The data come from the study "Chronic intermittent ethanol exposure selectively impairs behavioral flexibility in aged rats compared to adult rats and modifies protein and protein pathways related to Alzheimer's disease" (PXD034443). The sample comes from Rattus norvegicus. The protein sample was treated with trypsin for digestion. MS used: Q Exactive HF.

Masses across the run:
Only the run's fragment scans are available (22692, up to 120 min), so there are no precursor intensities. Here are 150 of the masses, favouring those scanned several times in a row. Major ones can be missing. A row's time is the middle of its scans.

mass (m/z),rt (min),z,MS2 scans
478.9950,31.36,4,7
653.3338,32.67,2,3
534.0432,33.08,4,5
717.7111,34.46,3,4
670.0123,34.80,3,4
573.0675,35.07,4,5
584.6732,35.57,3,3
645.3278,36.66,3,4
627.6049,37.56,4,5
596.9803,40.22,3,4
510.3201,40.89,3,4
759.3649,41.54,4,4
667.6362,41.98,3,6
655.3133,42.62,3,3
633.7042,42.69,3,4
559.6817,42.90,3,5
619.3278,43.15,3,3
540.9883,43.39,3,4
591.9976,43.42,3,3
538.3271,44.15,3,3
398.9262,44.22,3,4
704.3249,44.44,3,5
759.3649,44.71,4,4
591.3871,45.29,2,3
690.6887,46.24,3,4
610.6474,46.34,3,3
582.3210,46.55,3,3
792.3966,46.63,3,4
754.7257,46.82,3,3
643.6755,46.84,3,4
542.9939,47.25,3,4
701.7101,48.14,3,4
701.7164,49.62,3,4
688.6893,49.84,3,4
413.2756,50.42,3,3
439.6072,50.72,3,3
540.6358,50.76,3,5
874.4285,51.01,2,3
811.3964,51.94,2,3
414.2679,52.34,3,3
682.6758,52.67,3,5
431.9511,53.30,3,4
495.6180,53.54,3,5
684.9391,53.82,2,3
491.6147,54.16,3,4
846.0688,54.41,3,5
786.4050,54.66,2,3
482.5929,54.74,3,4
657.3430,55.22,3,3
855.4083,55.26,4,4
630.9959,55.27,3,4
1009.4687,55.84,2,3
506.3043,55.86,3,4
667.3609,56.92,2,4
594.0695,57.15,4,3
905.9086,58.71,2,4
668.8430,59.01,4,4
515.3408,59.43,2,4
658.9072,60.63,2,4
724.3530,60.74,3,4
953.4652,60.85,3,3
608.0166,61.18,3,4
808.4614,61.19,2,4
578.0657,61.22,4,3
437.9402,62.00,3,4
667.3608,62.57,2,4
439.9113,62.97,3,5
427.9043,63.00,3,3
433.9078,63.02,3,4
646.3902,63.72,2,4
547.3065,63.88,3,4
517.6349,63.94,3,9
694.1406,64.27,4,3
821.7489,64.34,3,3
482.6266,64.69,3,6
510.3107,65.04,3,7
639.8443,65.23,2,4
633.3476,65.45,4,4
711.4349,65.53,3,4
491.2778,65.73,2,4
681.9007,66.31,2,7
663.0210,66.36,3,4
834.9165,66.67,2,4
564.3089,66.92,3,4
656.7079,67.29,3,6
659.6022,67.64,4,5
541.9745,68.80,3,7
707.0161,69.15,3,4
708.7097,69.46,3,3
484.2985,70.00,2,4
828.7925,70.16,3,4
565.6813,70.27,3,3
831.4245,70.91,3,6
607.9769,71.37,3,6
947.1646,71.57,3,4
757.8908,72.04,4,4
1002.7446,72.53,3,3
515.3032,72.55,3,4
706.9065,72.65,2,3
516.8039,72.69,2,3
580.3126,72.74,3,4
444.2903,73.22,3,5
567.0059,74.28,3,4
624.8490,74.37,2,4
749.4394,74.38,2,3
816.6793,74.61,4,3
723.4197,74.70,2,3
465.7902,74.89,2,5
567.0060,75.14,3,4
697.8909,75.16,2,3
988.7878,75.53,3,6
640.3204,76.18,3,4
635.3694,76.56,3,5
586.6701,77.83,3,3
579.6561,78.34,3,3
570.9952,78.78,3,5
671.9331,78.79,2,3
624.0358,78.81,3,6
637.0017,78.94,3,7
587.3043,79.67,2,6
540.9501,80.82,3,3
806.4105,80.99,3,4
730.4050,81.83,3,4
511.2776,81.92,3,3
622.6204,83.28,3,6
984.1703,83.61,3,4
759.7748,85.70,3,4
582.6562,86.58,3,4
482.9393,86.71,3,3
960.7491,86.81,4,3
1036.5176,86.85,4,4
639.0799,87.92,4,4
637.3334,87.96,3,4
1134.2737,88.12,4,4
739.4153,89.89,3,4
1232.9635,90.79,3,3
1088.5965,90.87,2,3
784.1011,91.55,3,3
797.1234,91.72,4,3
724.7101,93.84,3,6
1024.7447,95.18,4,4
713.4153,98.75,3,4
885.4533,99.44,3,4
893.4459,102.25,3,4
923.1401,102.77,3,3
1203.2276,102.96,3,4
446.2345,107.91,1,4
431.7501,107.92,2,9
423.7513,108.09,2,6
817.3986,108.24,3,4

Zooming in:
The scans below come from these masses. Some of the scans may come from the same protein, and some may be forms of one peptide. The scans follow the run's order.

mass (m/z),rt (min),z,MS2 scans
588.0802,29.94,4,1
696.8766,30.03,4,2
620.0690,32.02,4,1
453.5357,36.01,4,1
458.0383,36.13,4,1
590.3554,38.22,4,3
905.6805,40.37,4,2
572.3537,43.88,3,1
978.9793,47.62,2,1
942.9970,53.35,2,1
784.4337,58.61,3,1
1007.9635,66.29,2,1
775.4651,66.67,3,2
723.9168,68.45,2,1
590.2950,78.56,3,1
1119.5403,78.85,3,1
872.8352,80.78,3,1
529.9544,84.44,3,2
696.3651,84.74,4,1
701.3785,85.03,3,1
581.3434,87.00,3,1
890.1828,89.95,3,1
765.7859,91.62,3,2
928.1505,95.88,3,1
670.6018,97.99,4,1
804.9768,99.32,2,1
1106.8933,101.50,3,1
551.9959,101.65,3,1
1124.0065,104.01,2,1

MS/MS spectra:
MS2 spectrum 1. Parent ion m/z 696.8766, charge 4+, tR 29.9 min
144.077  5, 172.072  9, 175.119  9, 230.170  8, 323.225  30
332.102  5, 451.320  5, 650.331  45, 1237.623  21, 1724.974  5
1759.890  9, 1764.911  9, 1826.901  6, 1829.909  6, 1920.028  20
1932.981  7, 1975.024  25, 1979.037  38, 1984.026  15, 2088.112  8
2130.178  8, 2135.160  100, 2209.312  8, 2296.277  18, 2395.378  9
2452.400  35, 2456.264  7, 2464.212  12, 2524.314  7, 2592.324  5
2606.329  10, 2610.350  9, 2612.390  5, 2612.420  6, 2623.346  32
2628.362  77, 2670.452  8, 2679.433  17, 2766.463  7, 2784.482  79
Proposed peptide: (+304.21)-ETDPSPEERDK(+304.21)K(+304.21)PQES
Match confidence: 0.60
Protein: Band 4.1-like protein 1 (Epb41l1, Q9WTP0), if the peptide is right
Fragment ions:
144.077  5 "?", 172.072  9 "?", 175.119  9 "?", 230.170  8 "?", 323.225  30 "?"
332.102  5 "?", 451.320  5 "?", 650.331  45 "b3", 1237.623  21 "?", 1724.974  5 "y9"
1759.890  9 "?", 1764.911  9 "?", 1826.901  6 "?", 1829.909  6 "?", 1920.028  20 "?"
1932.981  7 "?", 1975.024  25 "?", 1979.037  38 "?", 1984.026  15 "?", 2088.112  8 "?"
2130.178  8 "?", 2135.160  100 "y13", 2209.312  8 "?", 2296.277  18 "?", 2395.378  9 "?"
2452.400  35 "?", 2456.264  7 "?", 2464.212  12 "?", 2524.314  7 "?", 2592.324  5 "?"
2606.329  10 "?", 2610.350  9 "?", 2612.390  5 "?", 2612.420  6 "?", 2623.346  32 "?"
2628.362  77 "?", 2670.452  8 "?", 2679.433  17 "b15", 2766.463  7 "?", 2784.482  79 "precursor"

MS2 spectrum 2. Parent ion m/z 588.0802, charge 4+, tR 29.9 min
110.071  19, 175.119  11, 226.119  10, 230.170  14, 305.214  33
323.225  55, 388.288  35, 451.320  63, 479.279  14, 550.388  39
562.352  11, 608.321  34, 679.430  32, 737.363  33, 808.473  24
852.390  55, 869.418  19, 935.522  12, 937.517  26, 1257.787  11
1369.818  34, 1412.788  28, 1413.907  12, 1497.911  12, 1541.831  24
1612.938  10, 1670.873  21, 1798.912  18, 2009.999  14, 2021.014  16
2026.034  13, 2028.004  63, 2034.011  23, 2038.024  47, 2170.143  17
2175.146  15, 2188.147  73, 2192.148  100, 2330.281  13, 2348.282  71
Proposed peptide: SSEEDK(+304.21)K(+304.21)EEEVK(+304.21)
Match confidence: 0.99
Protein: General vesicular transport factor p115 (Uso1, P41542)
Fragment ions:
110.071  19 "?", 175.119  11 "?", 226.119  10 "?", 230.170  14 "?", 305.214  33 "whole tag"
323.225  55 "?", 388.288  35 "?", 451.320  63 "y1", 479.279  14 "?", 550.388  39 "y2"
562.352  11 "?", 608.321  34 "?", 679.430  32 "y3", 737.363  33 "?", 808.473  24 "y4"
852.390  55 "?", 869.418  19 "?", 935.522  12 "?", 937.517  26 "y5", 1257.787  11 "?"
1369.818  34 "y6", 1412.788  28 "b7", 1413.907  12 "?", 1497.911  12 "?", 1541.831  24 "b8"
1612.938  10 "?", 1670.873  21 "b9", 1798.912  18 "?", 2009.999  14 "?", 2021.014  16 "?"
2026.034  13 "?", 2028.004  63 "?", 2034.011  23 "?", 2038.024  47 "?", 2170.143  17 "?"
2175.146  15 "?", 2188.147  73 "?", 2192.148  100 "?", 2330.281  13 "?", 2348.282  71 "?"

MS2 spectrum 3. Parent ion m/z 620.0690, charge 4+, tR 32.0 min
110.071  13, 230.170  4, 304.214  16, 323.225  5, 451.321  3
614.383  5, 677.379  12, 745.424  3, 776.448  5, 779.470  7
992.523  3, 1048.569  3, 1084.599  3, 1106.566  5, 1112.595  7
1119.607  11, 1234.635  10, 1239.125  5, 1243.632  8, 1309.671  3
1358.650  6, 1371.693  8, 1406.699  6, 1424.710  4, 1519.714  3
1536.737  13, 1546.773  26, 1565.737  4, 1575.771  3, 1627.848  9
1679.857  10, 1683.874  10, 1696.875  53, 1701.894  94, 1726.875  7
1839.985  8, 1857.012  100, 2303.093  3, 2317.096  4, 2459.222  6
Proposed peptide: (+304.21)-SLDGVSENHDAGPDGDK(+304.21)R
Match confidence: 0.99
Protein: a variant or close relative of Band 4.1-like protein 1 (Epb41l1, Q9WTP0)
Fragment ions:
110.071  13 "imm(H)", 230.170  4 "?", 304.214  16 "y2++", 323.225  5 "?", 451.321  3 "?"
614.383  5 "?", 677.379  12 "b4", 745.424  3 "?", 776.448  5 "b5", 779.470  7 "y4"
992.523  3 "b7", 1048.569  3 "y7", 1084.599  3 "?", 1106.566  5 "b8", 1112.595  7 "?"
1119.607  11 "y8", 1234.635  10 "y9", 1239.125  5 "precursor++", 1243.632  8 "b9", 1309.671  3 "?"
1358.650  6 "b10", 1371.693  8 "y10", 1406.699  6 "?", 1424.710  4 "?", 1519.714  3 "?"
1536.737  13 "?", 1546.773  26 "?", 1565.737  4 "?", 1575.771  3 "?", 1627.848  9 "?"
1679.857  10 "?", 1683.874  10 "?", 1696.875  53 "?", 1701.894  94 "?", 1726.875  7 "?"
1839.985  8 "?", 1857.012  100 "?", 2303.093  3 "?", 2317.096  4 "?", 2459.222  6 "?"

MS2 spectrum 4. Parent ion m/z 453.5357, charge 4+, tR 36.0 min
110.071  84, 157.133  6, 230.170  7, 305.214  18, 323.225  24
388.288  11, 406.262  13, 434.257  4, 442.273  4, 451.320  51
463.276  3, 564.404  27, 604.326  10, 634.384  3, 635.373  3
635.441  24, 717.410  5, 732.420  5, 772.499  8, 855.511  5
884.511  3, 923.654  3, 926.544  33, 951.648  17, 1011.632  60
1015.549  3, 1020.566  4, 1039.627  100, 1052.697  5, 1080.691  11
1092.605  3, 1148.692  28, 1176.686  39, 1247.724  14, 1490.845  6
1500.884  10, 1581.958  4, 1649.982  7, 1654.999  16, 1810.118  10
Proposed peptide: (+304.21)-TLK(+304.21)EPNS(-18.01)K(+304.21)
Match confidence: 0.20
Other possibilities: (+304.21)-TLK(+304.21)E(-18.01)PNSK(+304.21) (prob. 0.20)
Protein: Band 4.1-like protein 1 (Epb41l1, Q9WTP0), if the peptide is right
Fragment ions, assuming the first:
110.071  84 "?", 157.133  6 "?", 230.170  7 "?", 305.214  18 "whole tag", 323.225  24 "?"
388.288  11 "?", 406.262  13 "b1", 434.257  4 "?", 442.273  4 "?", 451.320  51 "y1"
463.276  3 "?", 564.404  27 "?", 604.326  10 "?", 634.384  3 "y3", 635.373  3 "?"
635.441  24 "?", 717.410  5 "?", 732.420  5 "?", 772.499  8 "?", 855.511  5 "?"
884.511  3 "?", 923.654  3 "a3", 926.544  33 "?", 951.648  17 "b3", 1011.632  60 "?"
1015.549  3 "?", 1020.566  4 "?", 1039.627  100 "?", 1052.697  5 "a4", 1080.691  11 "b4"
1092.605  3 "?", 1148.692  28 "?", 1176.686  39 "?", 1247.724  14 "?", 1490.845  6 "?"
1500.884  10 "?", 1581.958  4 "?", 1649.982  7 "?", 1654.999  16 "?", 1810.118  10 "?"

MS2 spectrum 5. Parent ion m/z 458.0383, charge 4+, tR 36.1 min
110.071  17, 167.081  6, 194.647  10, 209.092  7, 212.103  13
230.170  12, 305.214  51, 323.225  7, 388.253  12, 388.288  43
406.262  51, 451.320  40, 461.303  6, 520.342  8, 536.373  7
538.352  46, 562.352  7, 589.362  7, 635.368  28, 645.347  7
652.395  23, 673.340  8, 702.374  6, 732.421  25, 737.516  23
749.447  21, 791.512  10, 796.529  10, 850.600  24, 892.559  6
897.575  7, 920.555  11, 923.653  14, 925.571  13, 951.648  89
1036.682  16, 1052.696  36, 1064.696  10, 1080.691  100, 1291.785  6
Proposed peptide: (+304.21)-TLK(+304.21)EPNSK(+304.21)
Match confidence: 0.99
Protein: Band 4.1-like protein 1 (Epb41l1, Q9WTP0)
Fragment ions:
110.071  17 "?", 167.081  6 "?", 194.647  10 "?", 209.092  7 "?", 212.103  13 "int(PN)"
230.170  12 "?", 305.214  51 "whole tag", 323.225  7 "?", 388.253  12 "?", 388.288  43 "?"
406.262  51 "b1", 451.320  40 "y1", 461.303  6 "?", 520.342  8 "y2-H2O", 536.373  7 "?"
538.352  46 "y2", 562.352  7 "int(K(+304.21)E)", 589.362  7 "?", 635.368  28 "y3-NH3", 645.347  7 "?"
652.395  23 "y3", 673.340  8 "?", 702.374  6 "?", 732.421  25 "y4-NH3", 737.516  23 "?"
749.447  21 "y4", 791.512  10 "?", 796.529  10 "?", 850.600  24 "?", 892.559  6 "?"
897.575  7 "?", 920.555  11 "?", 923.653  14 "a3", 925.571  13 "?", 951.648  89 "b3"
1036.682  16 "?", 1052.696  36 "a4", 1064.696  10 "?", 1080.691  100 "b4", 1291.785  6 "b6"

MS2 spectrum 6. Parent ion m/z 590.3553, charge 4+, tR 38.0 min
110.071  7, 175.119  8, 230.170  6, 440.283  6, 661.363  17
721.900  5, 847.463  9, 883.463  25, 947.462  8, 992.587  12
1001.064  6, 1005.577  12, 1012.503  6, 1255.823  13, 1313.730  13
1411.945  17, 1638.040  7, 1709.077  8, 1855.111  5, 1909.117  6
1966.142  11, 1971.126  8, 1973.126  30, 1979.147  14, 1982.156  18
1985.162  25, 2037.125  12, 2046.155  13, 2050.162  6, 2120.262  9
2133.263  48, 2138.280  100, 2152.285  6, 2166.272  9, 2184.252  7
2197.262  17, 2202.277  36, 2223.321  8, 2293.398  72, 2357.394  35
Proposed peptide: (+304.21)-K(+304.21)K(+304.21)IEPEAM(+15.99)LQSR
Match confidence: 0.90
Protein: Band 4.1-like protein 1 (Epb41l1, Q9WTP0)
Fragment ions:
110.071  7 "?", 175.119  8 "y1", 230.170  6 "?", 440.283  6 "?", 661.363  17 "?"
721.900  5 "?", 847.463  9 "?", 883.463  25 "y8-CH4SO", 947.462  8 "y8", 992.587  12 "?"
1001.064  6 "?", 1005.577  12 "?", 1012.503  6 "y9-CH4SO", 1255.823  13 "?", 1313.730  13 "?"
1411.945  17 "b4", 1638.040  7 "b6", 1709.077  8 "b7", 1855.111  5 "?", 1909.117  6 "?"
1966.142  11 "?", 1971.126  8 "?", 1973.126  30 "?", 1979.147  14 "?", 1982.156  18 "?"
1985.162  25 "?", 2037.125  12 "?", 2046.155  13 "?", 2050.162  6 "?", 2120.262  9 "?"
2133.263  48 "?", 2138.280  100 "?", 2152.285  6 "?", 2166.272  9 "b11-H2O", 2184.252  7 "?"
2197.262  17 "?", 2202.277  36 "?", 2223.321  8 "?", 2293.398  72 "?", 2357.394  35 "?"

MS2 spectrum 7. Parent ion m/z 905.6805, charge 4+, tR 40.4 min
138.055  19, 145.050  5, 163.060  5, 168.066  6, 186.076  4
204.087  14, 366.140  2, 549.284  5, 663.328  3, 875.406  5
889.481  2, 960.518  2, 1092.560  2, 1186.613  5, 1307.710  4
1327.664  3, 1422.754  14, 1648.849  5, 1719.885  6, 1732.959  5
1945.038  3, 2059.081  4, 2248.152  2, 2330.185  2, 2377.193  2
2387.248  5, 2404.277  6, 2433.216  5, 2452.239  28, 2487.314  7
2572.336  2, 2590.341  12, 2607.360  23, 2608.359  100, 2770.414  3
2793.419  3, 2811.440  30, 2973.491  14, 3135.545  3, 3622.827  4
Proposed peptide: none found

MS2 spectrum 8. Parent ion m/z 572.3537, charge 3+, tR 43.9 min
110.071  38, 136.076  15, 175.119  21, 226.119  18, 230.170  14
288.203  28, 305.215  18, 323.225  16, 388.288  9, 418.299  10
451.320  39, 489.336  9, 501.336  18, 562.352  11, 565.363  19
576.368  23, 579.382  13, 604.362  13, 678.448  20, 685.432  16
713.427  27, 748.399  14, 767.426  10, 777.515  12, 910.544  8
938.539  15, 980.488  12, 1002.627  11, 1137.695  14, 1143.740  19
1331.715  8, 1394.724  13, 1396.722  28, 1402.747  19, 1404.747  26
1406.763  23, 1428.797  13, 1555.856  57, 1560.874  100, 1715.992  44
Proposed peptide: (+304.21)-LASHPQVLNK(+304.21)
Match confidence: 0.99
Protein: Neurochondrin (Ncdn, O35095)
Fragment ions:
110.071  38 "imm(H)", 136.076  15 "?", 175.119  21 "?", 226.119  18 "?", 230.170  14 "?"
288.203  28 "?", 305.215  18 "whole tag", 323.225  16 "?", 388.288  9 "?", 418.299  10 "b1"
451.320  39 "y1", 489.336  9 "b2", 501.336  18 "?", 562.352  11 "?", 565.363  19 "y2"
576.368  23 "b3", 579.382  13 "?", 604.362  13 "?", 678.448  20 "y3", 685.432  16 "a4"
713.427  27 "b4", 748.399  14 "?", 767.426  10 "?", 777.515  12 "y4", 910.544  8 "a6"
938.539  15 "b6", 980.488  12 "?", 1002.627  11 "y6", 1137.695  14 "?", 1143.740  19 "?"
1331.715  8 "?", 1394.724  13 "?", 1396.722  28 "?", 1402.747  19 "?", 1404.747  26 "?"
1406.763  23 "?", 1428.797  13 "?", 1555.856  57 "?", 1560.874  100 "?", 1715.992  44 "?"

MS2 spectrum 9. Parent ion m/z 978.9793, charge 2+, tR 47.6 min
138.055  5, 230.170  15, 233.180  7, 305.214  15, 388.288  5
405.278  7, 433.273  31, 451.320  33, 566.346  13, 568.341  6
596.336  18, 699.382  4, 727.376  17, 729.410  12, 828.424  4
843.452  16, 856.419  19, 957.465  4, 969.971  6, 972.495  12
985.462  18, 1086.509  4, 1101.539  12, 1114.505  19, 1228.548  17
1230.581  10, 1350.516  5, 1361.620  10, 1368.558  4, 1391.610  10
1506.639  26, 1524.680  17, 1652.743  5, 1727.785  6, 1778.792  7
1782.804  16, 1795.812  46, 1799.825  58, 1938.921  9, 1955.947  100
Proposed peptide: (+304.21)-QYMEEENYDK(+304.21)
Match confidence: 0.99
Protein: Mitochondrial import receptor subunit TOM70 (Tomm70, Q75Q39)
Fragment ions:
138.055  5 "?", 230.170  15 "?", 233.180  7 "?", 305.214  15 "whole tag", 388.288  5 "?"
405.278  7 "a1", 433.273  31 "b1", 451.320  33 "y1", 566.346  13 "y2", 568.341  6 "a2"
596.336  18 "b2", 699.382  4 "a3", 727.376  17 "b3", 729.410  12 "y3", 828.424  4 "a4"
843.452  16 "y4", 856.419  19 "b4", 957.465  4 "a5", 969.971  6 "precursor-H2O++", 972.495  12 "y5"
985.462  18 "b5", 1086.509  4 "a6", 1101.539  12 "y6", 1114.505  19 "b6", 1228.548  17 "b7"
1230.581  10 "y7", 1350.516  5 "?", 1361.620  10 "y8", 1368.558  4 "?", 1391.610  10 "b8"
1506.639  26 "b9", 1524.680  17 "y9", 1652.743  5 "?", 1727.785  6 "?", 1778.792  7 "?"
1782.804  16 "?", 1795.812  46 "?", 1799.825  58 "?", 1938.921  9 "?", 1955.947  100 "?"

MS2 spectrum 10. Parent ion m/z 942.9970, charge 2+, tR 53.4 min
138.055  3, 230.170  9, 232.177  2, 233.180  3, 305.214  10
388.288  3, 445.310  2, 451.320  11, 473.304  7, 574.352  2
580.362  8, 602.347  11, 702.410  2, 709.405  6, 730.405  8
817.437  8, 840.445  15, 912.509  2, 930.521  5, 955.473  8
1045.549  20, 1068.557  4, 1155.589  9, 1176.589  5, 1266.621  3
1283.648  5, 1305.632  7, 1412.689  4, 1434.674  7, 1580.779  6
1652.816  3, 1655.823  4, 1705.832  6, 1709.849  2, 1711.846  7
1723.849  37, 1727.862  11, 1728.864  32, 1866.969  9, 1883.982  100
Proposed peptide: (+304.21)-PAEQSLDMEEK(+304.21)
Match confidence: 0.99
Protein: Band 4.1-like protein 1 (Epb41l1, Q9WTP0)
Fragment ions:
138.055  3 "?", 230.170  9 "?", 232.177  2 "?", 233.180  3 "?", 305.214  10 "whole tag"
388.288  3 "?", 445.310  2 "a2", 451.320  11 "y1", 473.304  7 "b2", 574.352  2 "a3"
580.362  8 "y2", 602.347  11 "b3", 702.410  2 "a4", 709.405  6 "y3", 730.405  8 "b4"
817.437  8 "b5", 840.445  15 "y4", 912.509  2 "b6-H2O", 930.521  5 "b6", 955.473  8 "y5"
1045.549  20 "b7", 1068.557  4 "y6", 1155.589  9 "y7", 1176.589  5 "b8", 1266.621  3 "y8-NH3"
1283.648  5 "y8", 1305.632  7 "b9", 1412.689  4 "y9", 1434.674  7 "b10", 1580.779  6 "?"
1652.816  3 "?", 1655.823  4 "?", 1705.832  6 "?", 1709.849  2 "?", 1711.846  7 "?"
1723.849  37 "?", 1727.862  11 "?", 1728.864  32 "?", 1866.969  9 "?", 1883.982  100 "?"

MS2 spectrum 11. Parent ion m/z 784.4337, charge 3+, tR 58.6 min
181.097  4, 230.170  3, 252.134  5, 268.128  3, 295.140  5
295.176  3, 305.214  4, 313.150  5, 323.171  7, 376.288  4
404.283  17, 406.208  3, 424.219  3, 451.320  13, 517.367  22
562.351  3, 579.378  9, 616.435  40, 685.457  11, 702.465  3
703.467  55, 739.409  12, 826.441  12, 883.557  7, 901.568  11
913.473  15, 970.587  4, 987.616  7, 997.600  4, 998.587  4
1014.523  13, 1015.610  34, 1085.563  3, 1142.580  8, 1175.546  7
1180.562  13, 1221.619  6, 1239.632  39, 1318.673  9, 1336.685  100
Proposed peptide: (+304.21)-VLVSPTNPPGATSSC(+57.02)QK(+304.21)
Match confidence: 0.99
Protein: General vesicular transport factor p115 (Uso1, P41542)
Fragment ions:
181.097  4 "?", 230.170  3 "?", 252.134  5 "int(PPG)", 268.128  3 "?", 295.140  5 "int(PTN-H2O)"
295.176  3 "?", 305.214  4 "whole tag", 313.150  5 "int(PTN)", 323.171  7 "int(PPGA)", 376.288  4 "a1"
404.283  17 "b1", 406.208  3 "?", 424.219  3 "int(PPGAT)", 451.320  13 "y1", 517.367  22 "b2"
562.351  3 "y2-NH3", 579.378  9 "y2", 616.435  40 "b3", 685.457  11 "b4-H2O", 702.465  3 "?"
703.467  55 "b4", 739.409  12 "y3", 826.441  12 "y4", 883.557  7 "b6-H2O", 901.568  11 "b6"
913.473  15 "y5", 970.587  4 "?", 987.616  7 "a7", 997.600  4 "b7-H2O", 998.587  4 "b7-NH3"
1014.523  13 "y6", 1015.610  34 "b7", 1085.563  3 "y7", 1142.580  8 "y8", 1175.546  7 "?"
1180.562  13 "?", 1221.619  6 "y9-H2O", 1239.632  39 "y9", 1318.673  9 "y10-H2O", 1336.685  100 "y10"

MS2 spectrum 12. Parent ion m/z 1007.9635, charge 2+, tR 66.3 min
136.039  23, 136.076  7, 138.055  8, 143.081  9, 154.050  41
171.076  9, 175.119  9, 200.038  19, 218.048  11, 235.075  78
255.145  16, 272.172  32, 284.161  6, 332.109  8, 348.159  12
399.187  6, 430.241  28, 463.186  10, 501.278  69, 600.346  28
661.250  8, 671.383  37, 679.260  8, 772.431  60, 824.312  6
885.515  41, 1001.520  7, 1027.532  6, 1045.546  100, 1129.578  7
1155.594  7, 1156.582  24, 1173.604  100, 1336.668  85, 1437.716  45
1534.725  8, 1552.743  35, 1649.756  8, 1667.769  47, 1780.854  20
Proposed peptide: SM(+15.99)IDDTYQC(+57.02)LTAVAGTPR
Match confidence: 0.99
Protein: Neurochondrin (Ncdn, O35095)
Fragment ions:
136.039  23 "?", 136.076  7 "imm(Y)", 138.055  8 "?", 143.081  9 "?", 154.050  41 "?"
171.076  9 "b2-CH4SO", 175.119  9 "y1", 200.038  19 "?", 218.048  11 "?", 235.075  78 "b2"
255.145  16 "y2-NH3", 272.172  32 "y2", 284.161  6 "b3-CH4SO", 332.109  8 "int(DDT)", 348.159  12 "b3"
399.187  6 "b4-CH4SO", 430.241  28 "y4", 463.186  10 "b4", 501.278  69 "y5", 600.346  28 "y6"
661.250  8 "b6-H2O", 671.383  37 "y7", 679.260  8 "b6", 772.431  60 "y8", 824.312  6 "b7-H2O"
885.515  41 "y9", 1001.520  7 "?", 1027.532  6 "y10-H2O", 1045.546  100 "y10", 1129.578  7 "?"
1155.594  7 "y11-H2O", 1156.582  24 "y11-NH3", 1173.604  100 "y11", 1336.668  85 "y12", 1437.716  45 "y13"
1534.725  8 "y14-H2O", 1552.743  35 "y14", 1649.756  8 "y15-H2O", 1667.769  47 "y15", 1780.854  20 "y16"

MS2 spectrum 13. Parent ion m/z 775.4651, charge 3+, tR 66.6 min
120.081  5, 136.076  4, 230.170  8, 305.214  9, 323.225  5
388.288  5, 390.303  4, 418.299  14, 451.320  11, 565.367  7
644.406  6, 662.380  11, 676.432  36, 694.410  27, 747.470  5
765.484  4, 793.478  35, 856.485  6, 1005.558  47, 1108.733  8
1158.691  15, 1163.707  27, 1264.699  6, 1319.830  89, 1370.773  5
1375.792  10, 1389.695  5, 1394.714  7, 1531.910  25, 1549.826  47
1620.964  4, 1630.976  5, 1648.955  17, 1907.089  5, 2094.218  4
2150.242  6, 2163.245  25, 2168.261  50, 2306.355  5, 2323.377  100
Proposed peptide: (+304.21)-LFEVPDPNK(+304.21)PQK(+304.21)
Match confidence: 0.99
Protein: IQ motif and SEC7 domain-containing protein 1 (Iqsec1, A0A0G2JUG7)
Fragment ions:
120.081  5 "imm(F)", 136.076  4 "?", 230.170  8 "?", 305.214  9 "whole tag", 323.225  5 "?"
388.288  5 "?", 390.303  4 "a1", 418.299  14 "b1", 451.320  11 "y1", 565.367  7 "b2"
644.406  6 "int(PNK(+304.21))", 662.380  11 "?", 676.432  36 "y3", 694.410  27 "b3", 747.470  5 "?"
765.484  4 "a4", 793.478  35 "b4", 856.485  6 "int(PDPNK(+304.21))", 1005.558  47 "b6", 1108.733  8 "y4"
1158.691  15 "?", 1163.707  27 "?", 1264.699  6 "?", 1319.830  89 "y6", 1370.773  5 "?"
1375.792  10 "?", 1389.695  5 "?", 1394.714  7 "?", 1531.910  25 "y8", 1549.826  47 "?"
1620.964  4 "a9", 1630.976  5 "y9", 1648.955  17 "b9", 1907.089  5 "y11", 2094.218  4 "?"
2150.242  6 "?", 2163.245  25 "?", 2168.261  50 "?", 2306.355  5 "?", 2323.377  100 "?"

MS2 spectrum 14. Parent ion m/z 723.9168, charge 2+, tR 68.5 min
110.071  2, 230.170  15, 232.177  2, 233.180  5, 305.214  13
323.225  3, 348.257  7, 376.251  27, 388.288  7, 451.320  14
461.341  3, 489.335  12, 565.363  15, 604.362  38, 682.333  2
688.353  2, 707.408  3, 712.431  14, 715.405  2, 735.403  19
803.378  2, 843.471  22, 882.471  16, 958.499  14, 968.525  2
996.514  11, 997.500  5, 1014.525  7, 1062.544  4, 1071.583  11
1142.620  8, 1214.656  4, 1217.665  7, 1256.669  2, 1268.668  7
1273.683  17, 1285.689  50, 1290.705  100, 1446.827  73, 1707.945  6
Proposed peptide: (+304.21)-AIDMFNK(+304.21)
Match confidence: 0.99
Protein: Mitochondrial import receptor subunit TOM70 (Tomm70, Q75Q39)
Fragment ions:
110.071  2 "?", 230.170  15 "?", 232.177  2 "?", 233.180  5 "?", 305.214  13 "whole tag"
323.225  3 "?", 348.257  7 "a1", 376.251  27 "b1", 388.288  7 "?", 451.320  14 "y1"
461.341  3 "a2", 489.335  12 "b2", 565.363  15 "y2", 604.362  38 "b3", 682.333  2 "?"
688.353  2 "?", 707.408  3 "a4", 712.431  14 "y3", 715.405  2 "precursor-NH3++", 735.403  19 "b4"
803.378  2 "?", 843.471  22 "y4", 882.471  16 "b5", 958.499  14 "y5", 968.525  2 "a6"
996.514  11 "b6", 997.500  5 "?", 1014.525  7 "?", 1062.544  4 "?", 1071.583  11 "y6"
1142.620  8 "?", 1214.656  4 "?", 1217.665  7 "?", 1256.669  2 "?", 1268.668  7 "?"
1273.683  17 "?", 1285.689  50 "?", 1290.705  100 "?", 1446.827  73 "precursor", 1707.945  6 "?"

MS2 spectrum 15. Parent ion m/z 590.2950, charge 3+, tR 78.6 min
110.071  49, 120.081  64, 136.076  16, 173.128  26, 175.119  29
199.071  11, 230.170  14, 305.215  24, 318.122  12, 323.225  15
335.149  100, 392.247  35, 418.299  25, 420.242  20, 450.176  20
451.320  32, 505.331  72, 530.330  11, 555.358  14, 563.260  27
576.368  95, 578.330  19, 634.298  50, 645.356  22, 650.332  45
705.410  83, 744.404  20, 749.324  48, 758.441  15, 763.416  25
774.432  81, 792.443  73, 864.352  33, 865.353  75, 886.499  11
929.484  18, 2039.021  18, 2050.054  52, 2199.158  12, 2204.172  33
Proposed peptide: (+304.21)-SLAESIDDALN(+0.98)C(+57.02)R
Match confidence: 0.99
Protein: IQ motif and SEC7 domain-containing protein 1 (Iqsec1, A0A0G2JUG7)
Fragment ions:
110.071  49 "?", 120.081  64 "?", 136.076  16 "?", 173.128  26 "?", 175.119  29 "y1"
199.071  11 "?", 230.170  14 "?", 305.215  24 "whole tag", 318.122  12 "y2-NH3", 323.225  15 "?"
335.149  100 "y2", 392.247  35 "b1", 418.299  25 "?", 420.242  20 "?", 450.176  20 "y3"
451.320  32 "?", 505.331  72 "b2", 530.330  11 "?", 555.358  14 "?", 563.260  27 "y4"
576.368  95 "b3", 578.330  19 "?", 634.298  50 "y5", 645.356  22 "?", 650.332  45 "?"
705.410  83 "b4", 744.404  20 "?", 749.324  48 "y6", 758.441  15 "?", 763.416  25 "?"
774.432  81 "b5-H2O", 792.443  73 "b5", 864.352  33 "y7", 865.353  75 "?", 886.499  11 "?"
929.484  18 "?", 2039.021  18 "?", 2050.054  52 "?", 2199.158  12 "?", 2204.172  33 "?"

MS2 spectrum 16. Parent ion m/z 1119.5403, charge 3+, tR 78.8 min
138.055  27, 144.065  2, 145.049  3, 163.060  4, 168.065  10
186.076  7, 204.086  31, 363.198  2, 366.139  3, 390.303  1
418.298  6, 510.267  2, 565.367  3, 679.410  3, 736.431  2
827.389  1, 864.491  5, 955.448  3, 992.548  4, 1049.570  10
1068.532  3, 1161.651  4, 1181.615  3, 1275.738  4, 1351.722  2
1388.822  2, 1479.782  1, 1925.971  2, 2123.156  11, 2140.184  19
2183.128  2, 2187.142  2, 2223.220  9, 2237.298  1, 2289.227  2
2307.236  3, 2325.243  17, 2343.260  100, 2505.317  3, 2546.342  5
Proposed peptide: (+304.21)-LFNGQQGIIIQN(+1216.42)FSTR
Match confidence: 0.90
Protein: Neuronal growth regulator 1 (Negr1, Q9Z0J8)
Fragment ions:
138.055  27 "ox HexNAc fragment", 144.065  2 "ox HexNAc fragment", 145.049  3 "?", 163.060  4 "?", 168.065  10 "ox HexNAc-2H2O"
186.076  7 "ox HexNAc-H2O", 204.086  31 "ox HexNAc", 363.198  2 "y3", 366.139  3 "ox HexHexNAc", 390.303  1 "a1"
418.298  6 "b1", 510.267  2 "y4", 565.367  3 "b2", 679.410  3 "b3", 736.431  2 "b4"
827.389  1 "?", 864.491  5 "b5", 955.448  3 "?", 992.548  4 "b6", 1049.570  10 "b7"
1068.532  3 "?", 1161.651  4 "?", 1181.615  3 "?", 1275.738  4 "b9", 1351.722  2 "?"
1388.822  2 "b10", 1479.782  1 "?", 1925.971  2 "?", 2123.156  11 "?", 2140.184  19 "Y0"
2183.128  2 "?", 2187.142  2 "?", 2223.220  9 "?", 2237.298  1 "?", 2289.227  2 "?"
2307.236  3 "?", 2325.243  17 "?", 2343.260  100 "Y1", 2505.317  3 "?", 2546.342  5 "Y2"

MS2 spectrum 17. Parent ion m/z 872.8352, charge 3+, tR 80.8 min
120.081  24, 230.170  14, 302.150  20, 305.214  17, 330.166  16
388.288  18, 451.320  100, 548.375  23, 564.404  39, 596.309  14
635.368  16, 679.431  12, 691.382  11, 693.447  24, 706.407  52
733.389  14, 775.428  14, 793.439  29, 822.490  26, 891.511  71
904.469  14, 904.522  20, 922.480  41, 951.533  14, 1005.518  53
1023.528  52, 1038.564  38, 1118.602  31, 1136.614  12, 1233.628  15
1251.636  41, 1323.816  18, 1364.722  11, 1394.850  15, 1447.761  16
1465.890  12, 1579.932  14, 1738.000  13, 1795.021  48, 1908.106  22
Proposed peptide: ATFYLLIGSANAAK(+304.21)PDLDK(+304.21)
Match confidence: 0.95
Other possibilities: ATFYLLIGSANAAK(+304.21)PDDLK(+304.21) (prob. 0.05)
Protein: Mitochondrial import receptor subunit TOM70 (Tomm70, Q75Q39)
Fragment ions, assuming the first:
120.081  24 "imm(F)", 230.170  14 "?", 302.150  20 "b3-H2O", 305.214  17 "whole tag", 330.166  16 "?"
388.288  18 "?", 451.320  100 "y1", 548.375  23 "?", 564.404  39 "?", 596.309  14 "b5"
635.368  16 "?", 679.431  12 "y3", 691.382  11 "b6-H2O", 693.447  24 "?", 706.407  52 "?"
733.389  14 "?", 775.428  14 "?", 793.439  29 "?", 822.490  26 "?", 891.511  71 "y5"
904.469  14 "?", 904.522  20 "?", 922.480  41 "?", 951.533  14 "?", 1005.518  53 "?"
1023.528  52 "?", 1038.564  38 "?", 1118.602  31 "?", 1136.614  12 "?", 1233.628  15 "?"
1251.636  41 "?", 1323.816  18 "y6", 1364.722  11 "?", 1394.850  15 "y7", 1447.761  16 "?"
1465.890  12 "y8", 1579.932  14 "y9", 1738.000  13 "y11", 1795.021  48 "y12", 1908.106  22 "y13"

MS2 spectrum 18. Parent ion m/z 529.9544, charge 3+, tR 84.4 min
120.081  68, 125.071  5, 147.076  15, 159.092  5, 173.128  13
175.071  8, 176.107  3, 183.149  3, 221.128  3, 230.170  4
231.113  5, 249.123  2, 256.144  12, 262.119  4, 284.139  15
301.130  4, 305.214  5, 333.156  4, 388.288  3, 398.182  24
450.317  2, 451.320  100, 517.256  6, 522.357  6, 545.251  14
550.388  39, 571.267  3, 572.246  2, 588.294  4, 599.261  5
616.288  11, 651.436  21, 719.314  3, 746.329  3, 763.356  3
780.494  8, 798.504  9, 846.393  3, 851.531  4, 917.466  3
Proposed peptide: SSPWNFAFTVK(+304.21)
Match confidence: 0.99
Protein: Band 4.1-like protein 1 (Epb41l1, Q9WTP0)
Fragment ions:
120.081  68 "imm(F)", 125.071  5 "?", 147.076  15 "a2", 159.092  5 "imm(W)", 173.128  13 "?"
175.071  8 "b2", 176.107  3 "?", 183.149  3 "?", 221.128  3 "int(FT-CO)", 230.170  4 "?"
231.113  5 "int(FT-H2O)", 249.123  2 "int(FT)", 256.144  12 "int(PW-CO)", 262.119  4 "int(NF)", 284.139  15 "int(PW)"
301.130  4 "int(WN)", 305.214  5 "whole tag", 333.156  4 "int(NFA)", 388.288  3 "?", 398.182  24 "int(PWN)"
450.317  2 "?", 451.320  100 "y1", 517.256  6 "?", 522.357  6 "?", 545.251  14 "int(PWNF)"
550.388  39 "y2", 571.267  3 "?", 572.246  2 "b5", 588.294  4 "?", 599.261  5 "?"
616.288  11 "int(PWNFA)", 651.436  21 "y3", 719.314  3 "b6", 746.329  3 "?", 763.356  3 "int(PWNFAF)"
780.494  8 "y4-H2O", 798.504  9 "y4", 846.393  3 "?", 851.531  4 "y5-H2O", 917.466  3 "?"

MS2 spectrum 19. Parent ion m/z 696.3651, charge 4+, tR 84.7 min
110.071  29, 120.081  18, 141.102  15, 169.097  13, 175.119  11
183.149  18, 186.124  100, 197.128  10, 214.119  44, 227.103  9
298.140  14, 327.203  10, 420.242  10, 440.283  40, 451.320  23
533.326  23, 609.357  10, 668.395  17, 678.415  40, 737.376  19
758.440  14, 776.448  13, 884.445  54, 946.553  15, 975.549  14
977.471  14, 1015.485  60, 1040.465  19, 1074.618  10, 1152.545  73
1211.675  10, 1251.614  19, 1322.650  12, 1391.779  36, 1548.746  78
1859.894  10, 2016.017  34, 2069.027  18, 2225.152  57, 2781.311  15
Proposed peptide: (+304.21)-NVITEPIYPEAVHMFAVNMFR
Match confidence: 0.90
Protein: Serine/threonine-protein phosphatase 2A 56 kDa regulatory subunit (Ppp2r5c, A0A8I6A0C3)
Fragment ions:
110.071  29 "imm(H)", 120.081  18 "imm(F)", 141.102  15 "?", 169.097  13 "?", 175.119  11 "y1"
183.149  18 "?", 186.124  100 "?", 197.128  10 "?", 214.119  44 "?", 227.103  9 "?"
298.140  14 "int(PEA)", 327.203  10 "?", 420.242  10 "?", 440.283  40 "?", 451.320  23 "?"
533.326  23 "?", 609.357  10 "?", 668.395  17 "?", 678.415  40 "?", 737.376  19 "y6"
758.440  14 "?", 776.448  13 "?", 884.445  54 "y7", 946.553  15 "?", 975.549  14 "?"
977.471  14 "?", 1015.485  60 "y8", 1040.465  19 "?", 1074.618  10 "?", 1152.545  73 "y9"
1211.675  10 "?", 1251.614  19 "y10", 1322.650  12 "y11", 1391.779  36 "?", 1548.746  78 "y13"
1859.894  10 "?", 2016.017  34 "?", 2069.027  18 "?", 2225.152  57 "?", 2781.311  15 "?"

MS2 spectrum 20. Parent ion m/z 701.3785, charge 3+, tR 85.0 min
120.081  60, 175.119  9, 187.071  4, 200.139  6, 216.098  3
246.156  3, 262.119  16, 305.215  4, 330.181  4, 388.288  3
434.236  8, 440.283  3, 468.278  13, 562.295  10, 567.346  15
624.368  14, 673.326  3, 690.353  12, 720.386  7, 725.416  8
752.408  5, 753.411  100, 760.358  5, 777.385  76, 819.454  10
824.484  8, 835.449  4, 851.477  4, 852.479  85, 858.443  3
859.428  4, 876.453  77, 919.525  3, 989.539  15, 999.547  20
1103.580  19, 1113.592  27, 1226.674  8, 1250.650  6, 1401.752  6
Proposed peptide: (+304.21)-YVGEVFNIVSQQSTAR
Match confidence: 0.99
Protein: DmX-like protein 1 (Dmxl1, A0A8I5ZU67)
Fragment ions:
120.081  60 "imm(F)", 175.119  9 "y1", 187.071  4 "int(GE)", 200.139  6 "?", 216.098  3 "int(SQ)"
246.156  3 "y2", 262.119  16 "int(FN)", 305.215  4 "whole tag", 330.181  4 "y3-NH3", 388.288  3 "?"
434.236  8 "y4", 440.283  3 "a1", 468.278  13 "b1", 562.295  10 "y5", 567.346  15 "b2"
624.368  14 "b3", 673.326  3 "y6-NH3", 690.353  12 "y6", 720.386  7 "?", 725.416  8 "a4"
752.408  5 "?", 753.411  100 "b4", 760.358  5 "y7-NH3", 777.385  76 "y7", 819.454  10 "?"
824.484  8 "a5", 835.449  4 "?", 851.477  4 "?", 852.479  85 "b5", 858.443  3 "y8-H2O"
859.428  4 "y8-NH3", 876.453  77 "y8", 919.525  3 "?", 989.539  15 "y9", 999.547  20 "b6"
1103.580  19 "y10", 1113.592  27 "b7", 1226.674  8 "b8", 1250.650  6 "y11", 1401.752  6 "?"

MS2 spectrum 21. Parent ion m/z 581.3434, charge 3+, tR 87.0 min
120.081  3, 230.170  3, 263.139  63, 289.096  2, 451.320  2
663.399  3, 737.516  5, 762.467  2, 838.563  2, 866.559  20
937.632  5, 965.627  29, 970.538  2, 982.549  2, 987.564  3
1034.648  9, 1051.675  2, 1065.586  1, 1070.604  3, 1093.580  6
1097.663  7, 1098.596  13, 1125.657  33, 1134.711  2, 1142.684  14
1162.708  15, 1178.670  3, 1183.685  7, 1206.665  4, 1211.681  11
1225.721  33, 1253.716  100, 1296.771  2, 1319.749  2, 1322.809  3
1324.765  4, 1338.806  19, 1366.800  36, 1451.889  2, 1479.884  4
Proposed peptide: (+304.21)-K(+304.21)EVC(+57.02)QLLPF
Match confidence: 0.99
Protein: Neurochondrin (Ncdn, O35095)
Fragment ions:
120.081  3 "imm(F)", 230.170  3 "?", 263.139  63 "y2", 289.096  2 "int(C(+57.02)Q)", 451.320  2 "?"
663.399  3 "?", 737.516  5 "b1", 762.467  2 "?", 838.563  2 "a2", 866.559  20 "b2"
937.632  5 "a3", 965.627  29 "b3", 970.538  2 "?", 982.549  2 "?", 987.564  3 "?"
1034.648  9 "?", 1051.675  2 "?", 1065.586  1 "?", 1070.604  3 "?", 1093.580  6 "?"
1097.663  7 "a4", 1098.596  13 "?", 1125.657  33 "b4", 1134.711  2 "?", 1142.684  14 "?"
1162.708  15 "?", 1178.670  3 "?", 1183.685  7 "?", 1206.665  4 "?", 1211.681  11 "?"
1225.721  33 "a5", 1253.716  100 "b5", 1296.771  2 "?", 1319.749  2 "?", 1322.809  3 "?"
1324.765  4 "?", 1338.806  19 "a6", 1366.800  36 "b6", 1451.889  2 "a7", 1479.884  4 "b7"

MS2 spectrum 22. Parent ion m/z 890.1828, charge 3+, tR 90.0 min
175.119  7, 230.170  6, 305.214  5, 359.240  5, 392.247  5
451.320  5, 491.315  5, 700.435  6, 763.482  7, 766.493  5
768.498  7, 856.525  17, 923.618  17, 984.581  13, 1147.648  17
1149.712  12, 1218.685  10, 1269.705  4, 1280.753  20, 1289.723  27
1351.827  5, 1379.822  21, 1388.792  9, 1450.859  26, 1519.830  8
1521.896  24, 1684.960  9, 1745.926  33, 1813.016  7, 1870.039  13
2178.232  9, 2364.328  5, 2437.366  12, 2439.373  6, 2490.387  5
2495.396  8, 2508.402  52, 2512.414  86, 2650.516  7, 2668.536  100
Proposed peptide: (+304.21)-SVK(+304.21)PEMVAAYQGVLVELAR
Match confidence: 0.99
Protein: Neurochondrin (Ncdn, O35095)
Fragment ions:
175.119  7 "y1", 230.170  6 "?", 305.214  5 "whole tag", 359.240  5 "y3", 392.247  5 "b1"
451.320  5 "?", 491.315  5 "b2", 700.435  6 "y6", 763.482  7 "?", 766.493  5 "?"
768.498  7 "?", 856.525  17 "y8", 923.618  17 "b3", 984.581  13 "y9", 1147.648  17 "y10"
1149.712  12 "b5", 1218.685  10 "y11", 1269.705  4 "?", 1280.753  20 "b6", 1289.723  27 "y12"
1351.827  5 "a7", 1379.822  21 "b7", 1388.792  9 "y13", 1450.859  26 "b8", 1519.830  8 "y14"
1521.896  24 "b9", 1684.960  9 "b10", 1745.926  33 "y16", 1813.016  7 "b11", 1870.039  13 "b12"
2178.232  9 "y17", 2364.328  5 "?", 2437.366  12 "?", 2439.373  6 "?", 2490.387  5 "?"
2495.396  8 "?", 2508.402  52 "?", 2512.414  86 "?", 2650.516  7 "?", 2668.536  100 "precursor"

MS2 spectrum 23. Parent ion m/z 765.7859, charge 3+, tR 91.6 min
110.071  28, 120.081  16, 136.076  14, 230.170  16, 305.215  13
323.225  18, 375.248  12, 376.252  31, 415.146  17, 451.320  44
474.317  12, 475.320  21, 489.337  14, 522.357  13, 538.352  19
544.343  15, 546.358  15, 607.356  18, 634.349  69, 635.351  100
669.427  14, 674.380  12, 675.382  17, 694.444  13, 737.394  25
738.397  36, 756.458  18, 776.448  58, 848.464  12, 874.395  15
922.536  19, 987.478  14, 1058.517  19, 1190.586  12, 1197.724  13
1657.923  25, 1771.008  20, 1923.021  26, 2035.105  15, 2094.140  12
Proposed peptide: QLGPPVQQIILVSPMGVSK(+304.21)
Match confidence: 0.90
Protein: General vesicular transport factor p115 (Uso1, P41542)
Fragment ions:
110.071  28 "?", 120.081  16 "?", 136.076  14 "?", 230.170  16 "?", 305.215  13 "whole tag"
323.225  18 "?", 375.248  12 "?", 376.252  31 "?", 415.146  17 "?", 451.320  44 "y1"
474.317  12 "?", 475.320  21 "?", 489.337  14 "?", 522.357  13 "?", 538.352  19 "y2"
544.343  15 "?", 546.358  15 "?", 607.356  18 "?", 634.349  69 "?", 635.351  100 "?"
669.427  14 "?", 674.380  12 "?", 675.382  17 "?", 694.444  13 "y4", 737.394  25 "?"
738.397  36 "?", 756.458  18 "?", 776.448  58 "?", 848.464  12 "b8", 874.395  15 "?"
922.536  19 "y6", 987.478  14 "?", 1058.517  19 "?", 1190.586  12 "?", 1197.724  13 "?"
1657.923  25 "?", 1771.008  20 "?", 1923.021  26 "?", 2035.105  15 "?", 2094.140  12 "?"

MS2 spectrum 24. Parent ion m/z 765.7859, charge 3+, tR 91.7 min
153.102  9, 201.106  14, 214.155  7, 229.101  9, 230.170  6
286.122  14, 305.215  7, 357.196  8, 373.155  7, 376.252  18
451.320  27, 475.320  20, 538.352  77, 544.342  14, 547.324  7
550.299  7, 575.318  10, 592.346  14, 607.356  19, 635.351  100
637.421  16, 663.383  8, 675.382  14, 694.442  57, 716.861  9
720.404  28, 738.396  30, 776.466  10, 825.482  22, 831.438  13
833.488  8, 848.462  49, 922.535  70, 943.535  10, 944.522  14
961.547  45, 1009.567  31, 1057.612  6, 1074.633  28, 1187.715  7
Same precursor as scan 23 and at about the same time. The peaks in common include scan 23's b8, y1, y2, y4 and y6.
Proposed peptide: QLGPPVQQIILVSPMGVSK(+304.21)
Match confidence: 0.99
Protein: General vesicular transport factor p115 (Uso1, P41542)
Fragment ions:
153.102  9 "?", 201.106  14 "int(PM-CO)", 214.155  7 "a2", 229.101  9 "int(PM)", 230.170  6 "?"
286.122  14 "int(PMG)", 305.215  7 "whole tag", 357.196  8 "?", 373.155  7 "int(SPMG)", 376.252  18 "?"
451.320  27 "y1", 475.320  20 "?", 538.352  77 "y2", 544.342  14 "?", 547.324  7 "?"
550.299  7 "int(PPVQQ)", 575.318  10 "b6-NH3", 592.346  14 "b6", 607.356  19 "?", 635.351  100 "?"
637.421  16 "y3", 663.383  8 "int(PPVQQI)", 675.382  14 "?", 694.442  57 "y4", 716.861  9 "?"
720.404  28 "b7", 738.396  30 "?", 776.466  10 "?", 825.482  22 "y5", 831.438  13 "b8-NH3"
833.488  8 "?", 848.462  49 "b8", 922.535  70 "y6", 943.535  10 "b9-H2O", 944.522  14 "b9-NH3"
961.547  45 "b9", 1009.567  31 "y7", 1057.612  6 "b10-NH3", 1074.633  28 "b10", 1187.715  7 "b11"

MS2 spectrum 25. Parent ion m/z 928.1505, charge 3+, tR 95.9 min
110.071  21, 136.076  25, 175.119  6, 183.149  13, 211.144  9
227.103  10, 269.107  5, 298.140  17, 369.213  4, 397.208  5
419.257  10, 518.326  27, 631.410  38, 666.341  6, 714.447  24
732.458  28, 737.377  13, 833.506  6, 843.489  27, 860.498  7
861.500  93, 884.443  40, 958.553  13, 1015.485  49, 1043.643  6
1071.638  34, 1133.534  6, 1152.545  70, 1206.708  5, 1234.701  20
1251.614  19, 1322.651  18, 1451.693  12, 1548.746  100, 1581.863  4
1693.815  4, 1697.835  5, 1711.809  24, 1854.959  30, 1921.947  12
Same neutral mass as scan 19, at another charge, but 11 min later. The peaks in common include scan 19's y1, y6, y7, y8, y9, y10, y11 and y13.
Proposed peptide: (+304.21)-NVITEPIYPEAVHMFAVNMFR
Match confidence: 0.99
Protein: Serine/threonine-protein phosphatase 2A 56 kDa regulatory subunit (Ppp2r5c, A0A8I6A0C3)
Fragment ions:
110.071  21 "imm(H)", 136.076  25 "imm(Y)", 175.119  6 "y1", 183.149  13 "int(PI-CO)", 211.144  9 "int(PI)"
227.103  10 "int(EP)", 269.107  5 "int(HM)", 298.140  17 "int(PEA)", 369.213  4 "?", 397.208  5 "int(PEAV)"
419.257  10 "b1", 518.326  27 "b2", 631.410  38 "b3", 666.341  6 "y5", 714.447  24 "b4-H2O"
732.458  28 "b4", 737.377  13 "y6", 833.506  6 "a5", 843.489  27 "b5-H2O", 860.498  7 "?"
861.500  93 "b5", 884.443  40 "y7", 958.553  13 "b6", 1015.485  49 "y8", 1043.643  6 "a7"
1071.638  34 "b7", 1133.534  6 "?", 1152.545  70 "y9", 1206.708  5 "a8", 1234.701  20 "b8"
1251.614  19 "y10", 1322.651  18 "y11", 1451.693  12 "y12", 1548.746  100 "y13", 1581.863  4 "?"
1693.815  4 "?", 1697.835  5 "?", 1711.809  24 "y14", 1854.959  30 "?", 1921.947  12 "y16"

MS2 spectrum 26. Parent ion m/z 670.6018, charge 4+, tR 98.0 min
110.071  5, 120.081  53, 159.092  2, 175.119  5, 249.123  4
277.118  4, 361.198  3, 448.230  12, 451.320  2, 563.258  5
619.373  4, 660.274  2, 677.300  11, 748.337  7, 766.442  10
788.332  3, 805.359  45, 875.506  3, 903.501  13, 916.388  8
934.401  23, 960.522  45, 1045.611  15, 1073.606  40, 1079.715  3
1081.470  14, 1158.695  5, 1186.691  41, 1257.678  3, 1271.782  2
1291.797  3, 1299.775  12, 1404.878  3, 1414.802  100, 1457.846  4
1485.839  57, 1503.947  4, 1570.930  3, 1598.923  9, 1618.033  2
Proposed peptide: (+304.21)-NVTFHGILLDALFEGANDSWR
Match confidence: 0.99
Protein: Fatty acid synthase (Fasn, P12785)
Fragment ions:
110.071  5 "imm(H)", 120.081  53 "imm(F)", 159.092  2 "imm(W)", 175.119  5 "y1", 249.123  4 "int(TF)"
277.118  4 "int(FE)", 361.198  3 "y2", 448.230  12 "y3", 451.320  2 "?", 563.258  5 "y4"
619.373  4 "b3", 660.274  2 "y5-NH3", 677.300  11 "y5", 748.337  7 "y6", 766.442  10 "b4"
788.332  3 "y7-NH3", 805.359  45 "y7", 875.506  3 "a5", 903.501  13 "b5", 916.388  8 "y8-H2O"
934.401  23 "y8", 960.522  45 "b6", 1045.611  15 "a7", 1073.606  40 "b7", 1079.715  3 "?"
1081.470  14 "y9", 1158.695  5 "a8", 1186.691  41 "b8", 1257.678  3 "?", 1271.782  2 "a9"
1291.797  3 "?", 1299.775  12 "b9", 1404.878  3 "?", 1414.802  100 "b10", 1457.846  4 "a11"
1485.839  57 "b11", 1503.947  4 "?", 1570.930  3 "a12", 1598.923  9 "b12", 1618.033  2 "?"

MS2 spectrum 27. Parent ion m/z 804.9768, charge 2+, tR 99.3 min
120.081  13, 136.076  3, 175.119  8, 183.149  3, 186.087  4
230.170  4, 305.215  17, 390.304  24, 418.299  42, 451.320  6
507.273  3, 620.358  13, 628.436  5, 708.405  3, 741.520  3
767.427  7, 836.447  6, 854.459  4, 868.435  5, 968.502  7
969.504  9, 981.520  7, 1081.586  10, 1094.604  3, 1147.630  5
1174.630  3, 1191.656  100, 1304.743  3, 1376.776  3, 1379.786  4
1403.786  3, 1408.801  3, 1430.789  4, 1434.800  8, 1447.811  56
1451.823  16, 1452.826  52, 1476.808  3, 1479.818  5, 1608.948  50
Proposed peptide: (+304.21)-IPILC(+57.02)TFLTAR
Match confidence: 0.99
Protein: Neurochondrin (Ncdn, O35095)
Fragment ions:
120.081  13 "imm(F)", 136.076  3 "?", 175.119  8 "y1", 183.149  3 "?", 186.087  4 "?"
230.170  4 "?", 305.215  17 "whole tag", 390.304  24 "a1", 418.299  42 "b1", 451.320  6 "?"
507.273  3 "?", 620.358  13 "?", 628.436  5 "b3", 708.405  3 "y6", 741.520  3 "b4"
767.427  7 "?", 836.447  6 "?", 854.459  4 "?", 868.435  5 "y7", 968.502  7 "?"
969.504  9 "?", 981.520  7 "y8", 1081.586  10 "?", 1094.604  3 "y9", 1147.630  5 "?"
1174.630  3 "y10-NH3", 1191.656  100 "y10", 1304.743  3 "?", 1376.776  3 "?", 1379.786  4 "?"
1403.786  3 "?", 1408.801  3 "?", 1430.789  4 "?", 1434.800  8 "?", 1447.811  56 "?"
1451.823  16 "?", 1452.826  52 "?", 1476.808  3 "?", 1479.818  5 "?", 1608.948  50 "precursor"

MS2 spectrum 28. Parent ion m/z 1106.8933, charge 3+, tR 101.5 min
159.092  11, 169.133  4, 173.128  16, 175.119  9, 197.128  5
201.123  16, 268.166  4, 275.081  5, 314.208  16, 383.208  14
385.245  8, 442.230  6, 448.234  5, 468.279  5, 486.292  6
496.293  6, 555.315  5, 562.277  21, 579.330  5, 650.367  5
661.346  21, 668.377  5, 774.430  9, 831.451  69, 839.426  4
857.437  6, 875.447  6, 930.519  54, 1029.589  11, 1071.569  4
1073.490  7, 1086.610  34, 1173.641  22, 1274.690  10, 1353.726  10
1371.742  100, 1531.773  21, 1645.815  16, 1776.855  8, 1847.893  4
Proposed peptide: SILATSSSQPVWLTAMNC(+57.02)PTSGVVGLVNC(+57.02)LR
Match confidence: 0.99
Protein: Fatty acid synthase (Fasn, P12785)
Fragment ions:
159.092  11 "imm(W)", 169.133  4 "int(PV-CO)", 173.128  16 "a2", 175.119  9 "y1", 197.128  5 "int(PV)"
201.123  16 "b2", 268.166  4 "?", 275.081  5 "int(NC(+57.02))", 314.208  16 "b3", 383.208  14 "int(PVW)"
385.245  8 "b4", 442.230  6 "int(PTSGV)", 448.234  5 "y3", 468.279  5 "b5-H2O", 486.292  6 "b5"
496.293  6 "int(PVWL)", 555.315  5 "b6-H2O", 562.277  21 "y4", 579.330  5 "?", 650.367  5 "?"
661.346  21 "y5", 668.377  5 "int(PVWLTA)", 774.430  9 "y6", 831.451  69 "y7", 839.426  4 "?"
857.437  6 "b9-H2O", 875.447  6 "b9", 930.519  54 "y8", 1029.589  11 "y9", 1071.569  4 "b11"
1073.490  7 "?", 1086.610  34 "y10", 1173.641  22 "y11", 1274.690  10 "y12", 1353.726  10 "?"
1371.742  100 "y13", 1531.773  21 "y14", 1645.815  16 "y15", 1776.855  8 "y16", 1847.893  4 "y17"

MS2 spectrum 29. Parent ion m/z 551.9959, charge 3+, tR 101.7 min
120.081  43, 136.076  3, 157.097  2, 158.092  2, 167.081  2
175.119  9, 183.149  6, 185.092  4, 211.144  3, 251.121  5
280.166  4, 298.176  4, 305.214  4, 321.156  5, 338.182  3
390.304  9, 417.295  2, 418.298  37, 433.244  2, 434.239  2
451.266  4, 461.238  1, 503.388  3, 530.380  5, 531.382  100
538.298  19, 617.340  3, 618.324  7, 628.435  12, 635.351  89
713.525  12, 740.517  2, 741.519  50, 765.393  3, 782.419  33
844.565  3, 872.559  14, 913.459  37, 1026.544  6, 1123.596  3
Proposed peptide: (+304.21)-ILPIMFPSLYR
Match confidence: 0.99
Protein: Serine/threonine-protein phosphatase 2A 56 kDa regulatory subunit (Ppp2r5c, A0A8I6A0C3)
Fragment ions:
120.081  43 "imm(F)", 136.076  3 "imm(Y)", 157.097  2 "int(PS-CO)", 158.092  2 "y1-NH3", 167.081  2 "int(PS-H2O)"
175.119  9 "y1", 183.149  6 "int(LP-CO)", 185.092  4 "int(PS)", 211.144  3 "int(LP)", 251.121  5 "?"
280.166  4 "int(PSL-H2O)", 298.176  4 "int(PSL)", 305.214  4 "whole tag", 321.156  5 "y2-NH3", 338.182  3 "y2"
390.304  9 "a1", 417.295  2 "?", 418.298  37 "b1", 433.244  2 "?", 434.239  2 "y3-NH3"
451.266  4 "y3", 461.238  1 "int(PSLY)", 503.388  3 "a2", 530.380  5 "?", 531.382  100 "b2"
538.298  19 "y4", 617.340  3 "y5-H2O", 618.324  7 "y5-NH3", 628.435  12 "b3", 635.351  89 "y5"
713.525  12 "a4", 740.517  2 "?", 741.519  50 "b4", 765.393  3 "y6-NH3", 782.419  33 "y6"
844.565  3 "a5", 872.559  14 "b5", 913.459  37 "y7", 1026.544  6 "y8", 1123.596  3 "y9"

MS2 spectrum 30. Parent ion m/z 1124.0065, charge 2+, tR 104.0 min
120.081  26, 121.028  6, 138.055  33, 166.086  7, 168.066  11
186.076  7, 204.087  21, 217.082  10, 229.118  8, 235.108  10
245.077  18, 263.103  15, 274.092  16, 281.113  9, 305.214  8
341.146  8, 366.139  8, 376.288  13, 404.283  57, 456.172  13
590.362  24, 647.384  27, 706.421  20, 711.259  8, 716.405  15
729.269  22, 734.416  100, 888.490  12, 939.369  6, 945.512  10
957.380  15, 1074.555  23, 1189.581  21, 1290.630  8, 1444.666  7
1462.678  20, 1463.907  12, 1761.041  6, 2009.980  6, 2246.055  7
Proposed peptide: (+304.21)-VWGSPGGEDTGDLDEFDF
Match confidence: 0.99
Protein: Protein OS-9 (Os9, Q5RKH6)
Fragment ions:
120.081  26 "imm(F)", 121.028  6 "?", 138.055  33 "?", 166.086  7 "y1", 168.066  11 "?"
186.076  7 "?", 204.087  21 "?", 217.082  10 "int(DT)", 229.118  8 "int(DL)", 235.108  10 "?"
245.077  18 "int(ED)", 263.103  15 "y2-H2O", 274.092  16 "?", 281.113  9 "y2", 305.214  8 "whole tag"
341.146  8 "int(PGGE)", 366.139  8 "?", 376.288  13 "a1", 404.283  57 "b1", 456.172  13 "int(PGGED)"
590.362  24 "b2", 647.384  27 "b3", 706.421  20 "a4", 711.259  8 "?", 716.405  15 "b4-H2O"
729.269  22 "?", 734.416  100 "b4", 888.490  12 "b6", 939.369  6 "y8-H2O", 945.512  10 "b7"
957.380  15 "y8", 1074.555  23 "b8", 1189.581  21 "b9", 1290.630  8 "b10", 1444.666  7 "b12-H2O"
1462.678  20 "b12", 1463.907  12 "?", 1761.041  6 "?", 2009.980  6 "?", 2246.055  7 "?"

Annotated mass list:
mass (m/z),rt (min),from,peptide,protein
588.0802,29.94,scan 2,SSEEDK(+304.21)K(+304.21)EEEVK(+304.21),Uso1
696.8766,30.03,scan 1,(+304.21)-ETDPSPEERDK(+304.21)K(+304.21)PQES (uncertain),"Epb41l1, if the peptide is right"
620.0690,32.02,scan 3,(+304.21)-SLDGVSENHDAGPDGDK(+304.21)R,a variant or close relative of Epb41l1
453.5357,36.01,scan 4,(+304.21)-TLK(+304.21)EPNS(-18.01)K(+304.21) (only a guess),"Epb41l1, if the peptide is right"
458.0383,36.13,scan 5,(+304.21)-TLK(+304.21)EPNSK(+304.21),Epb41l1
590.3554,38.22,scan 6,(+304.21)-K(+304.21)K(+304.21)IEPEAM(+15.99)LQSR,Epb41l1
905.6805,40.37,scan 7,unknown,-
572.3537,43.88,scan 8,(+304.21)-LASHPQVLNK(+304.21),Ncdn
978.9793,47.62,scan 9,(+304.21)-QYMEEENYDK(+304.21),Tomm70
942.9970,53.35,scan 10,(+304.21)-PAEQSLDMEEK(+304.21),Epb41l1
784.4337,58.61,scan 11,(+304.21)-VLVSPTNPPGATSSC(+57.02)QK(+304.21),Uso1
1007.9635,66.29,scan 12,SM(+15.99)IDDTYQC(+57.02)LTAVAGTPR,Ncdn
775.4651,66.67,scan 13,(+304.21)-LFEVPDPNK(+304.21)PQK(+304.21),Iqsec1
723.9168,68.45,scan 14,(+304.21)-AIDMFNK(+304.21),Tomm70
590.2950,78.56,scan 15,(+304.21)-SLAESIDDALN(+0.98)C(+57.02)R,Iqsec1
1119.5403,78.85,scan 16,(+304.21)-LFNGQQGIIIQN(+1216.42)FSTR,Negr1
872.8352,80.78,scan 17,ATFYLLIGSANAAK(+304.21)PDLDK(+304.21),Tomm70
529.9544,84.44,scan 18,SSPWNFAFTVK(+304.21),Epb41l1
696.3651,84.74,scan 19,(+304.21)-NVITEPIYPEAVHMFAVNMFR,Ppp2r5c
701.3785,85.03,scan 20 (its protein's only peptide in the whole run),(+304.21)-YVGEVFNIVSQQSTAR,Dmxl1 (rests on one peptide)
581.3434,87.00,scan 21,(+304.21)-K(+304.21)EVC(+57.02)QLLPF,Ncdn
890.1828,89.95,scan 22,(+304.21)-SVK(+304.21)PEMVAAYQGVLVELAR,Ncdn
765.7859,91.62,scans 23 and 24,QLGPPVQQIILVSPMGVSK(+304.21),Uso1
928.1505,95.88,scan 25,(+304.21)-NVITEPIYPEAVHMFAVNMFR,Ppp2r5c
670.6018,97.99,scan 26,(+304.21)-NVTFHGILLDALFEGANDSWR,Fasn
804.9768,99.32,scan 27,(+304.21)-IPILC(+57.02)TFLTAR,Ncdn
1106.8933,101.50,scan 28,SILATSSSQPVWLTAMNC(+57.02)PTSGVVGLVNC(+57.02)LR,Fasn
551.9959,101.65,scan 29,(+304.21)-ILPIMFPSLYR,Ppp2r5c
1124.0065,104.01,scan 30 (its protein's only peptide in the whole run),(+304.21)-VWGSPGGEDTGDLDEFDF,Os9 (rests on one peptide)

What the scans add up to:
- Scans 2, 11, 23 and 24: 3 peptides of General vesicular transport factor p115 (Uso1, P41542). These scans cover residues 152-170, 289-305 and 631-642 of its 959 residues.
- Scans 3, 5, 6, 10 and 18: 5 peptides of Band 4.1-like protein 1 (Epb41l1, Q9WTP0) or of its close relatives. Scans 1 and 4 may belong here too.
- Scans 8, 12, 21, 22 and 27: 5 peptides of Neurochondrin (Ncdn, O35095). These scans cover residues 120-140, 150-167, 412-420 and 678-696 of its 729 residues.
- Scans 9, 14 and 17: 3 peptides of Mitochondrial import receptor subunit TOM70 (Tomm70, Q75Q39). These scans cover residues 305-314, 338-356 and 566-572 of its 610 residues.
- Scans 13 and 15: 2 peptides of IQ motif and SEC7 domain-containing protein 1 (Iqsec1, A0A0G2JUG7). These scans cover residues 248-260 and 758-769 of its 962 residues.
- Scans 19, 25 and 29: 2 peptides of Serine/threonine-protein phosphatase 2A 56 kDa regulatory subunit (Ppp2r5c, A0A8I6A0C3). These scans cover residues 85-105 and 366-376 of its 524 residues.
- Scans 26 and 28: 2 peptides of Fatty acid synthase (Fasn, P12785). These scans cover residues 1424-1454 and 1782-1802 of its 2505 residues.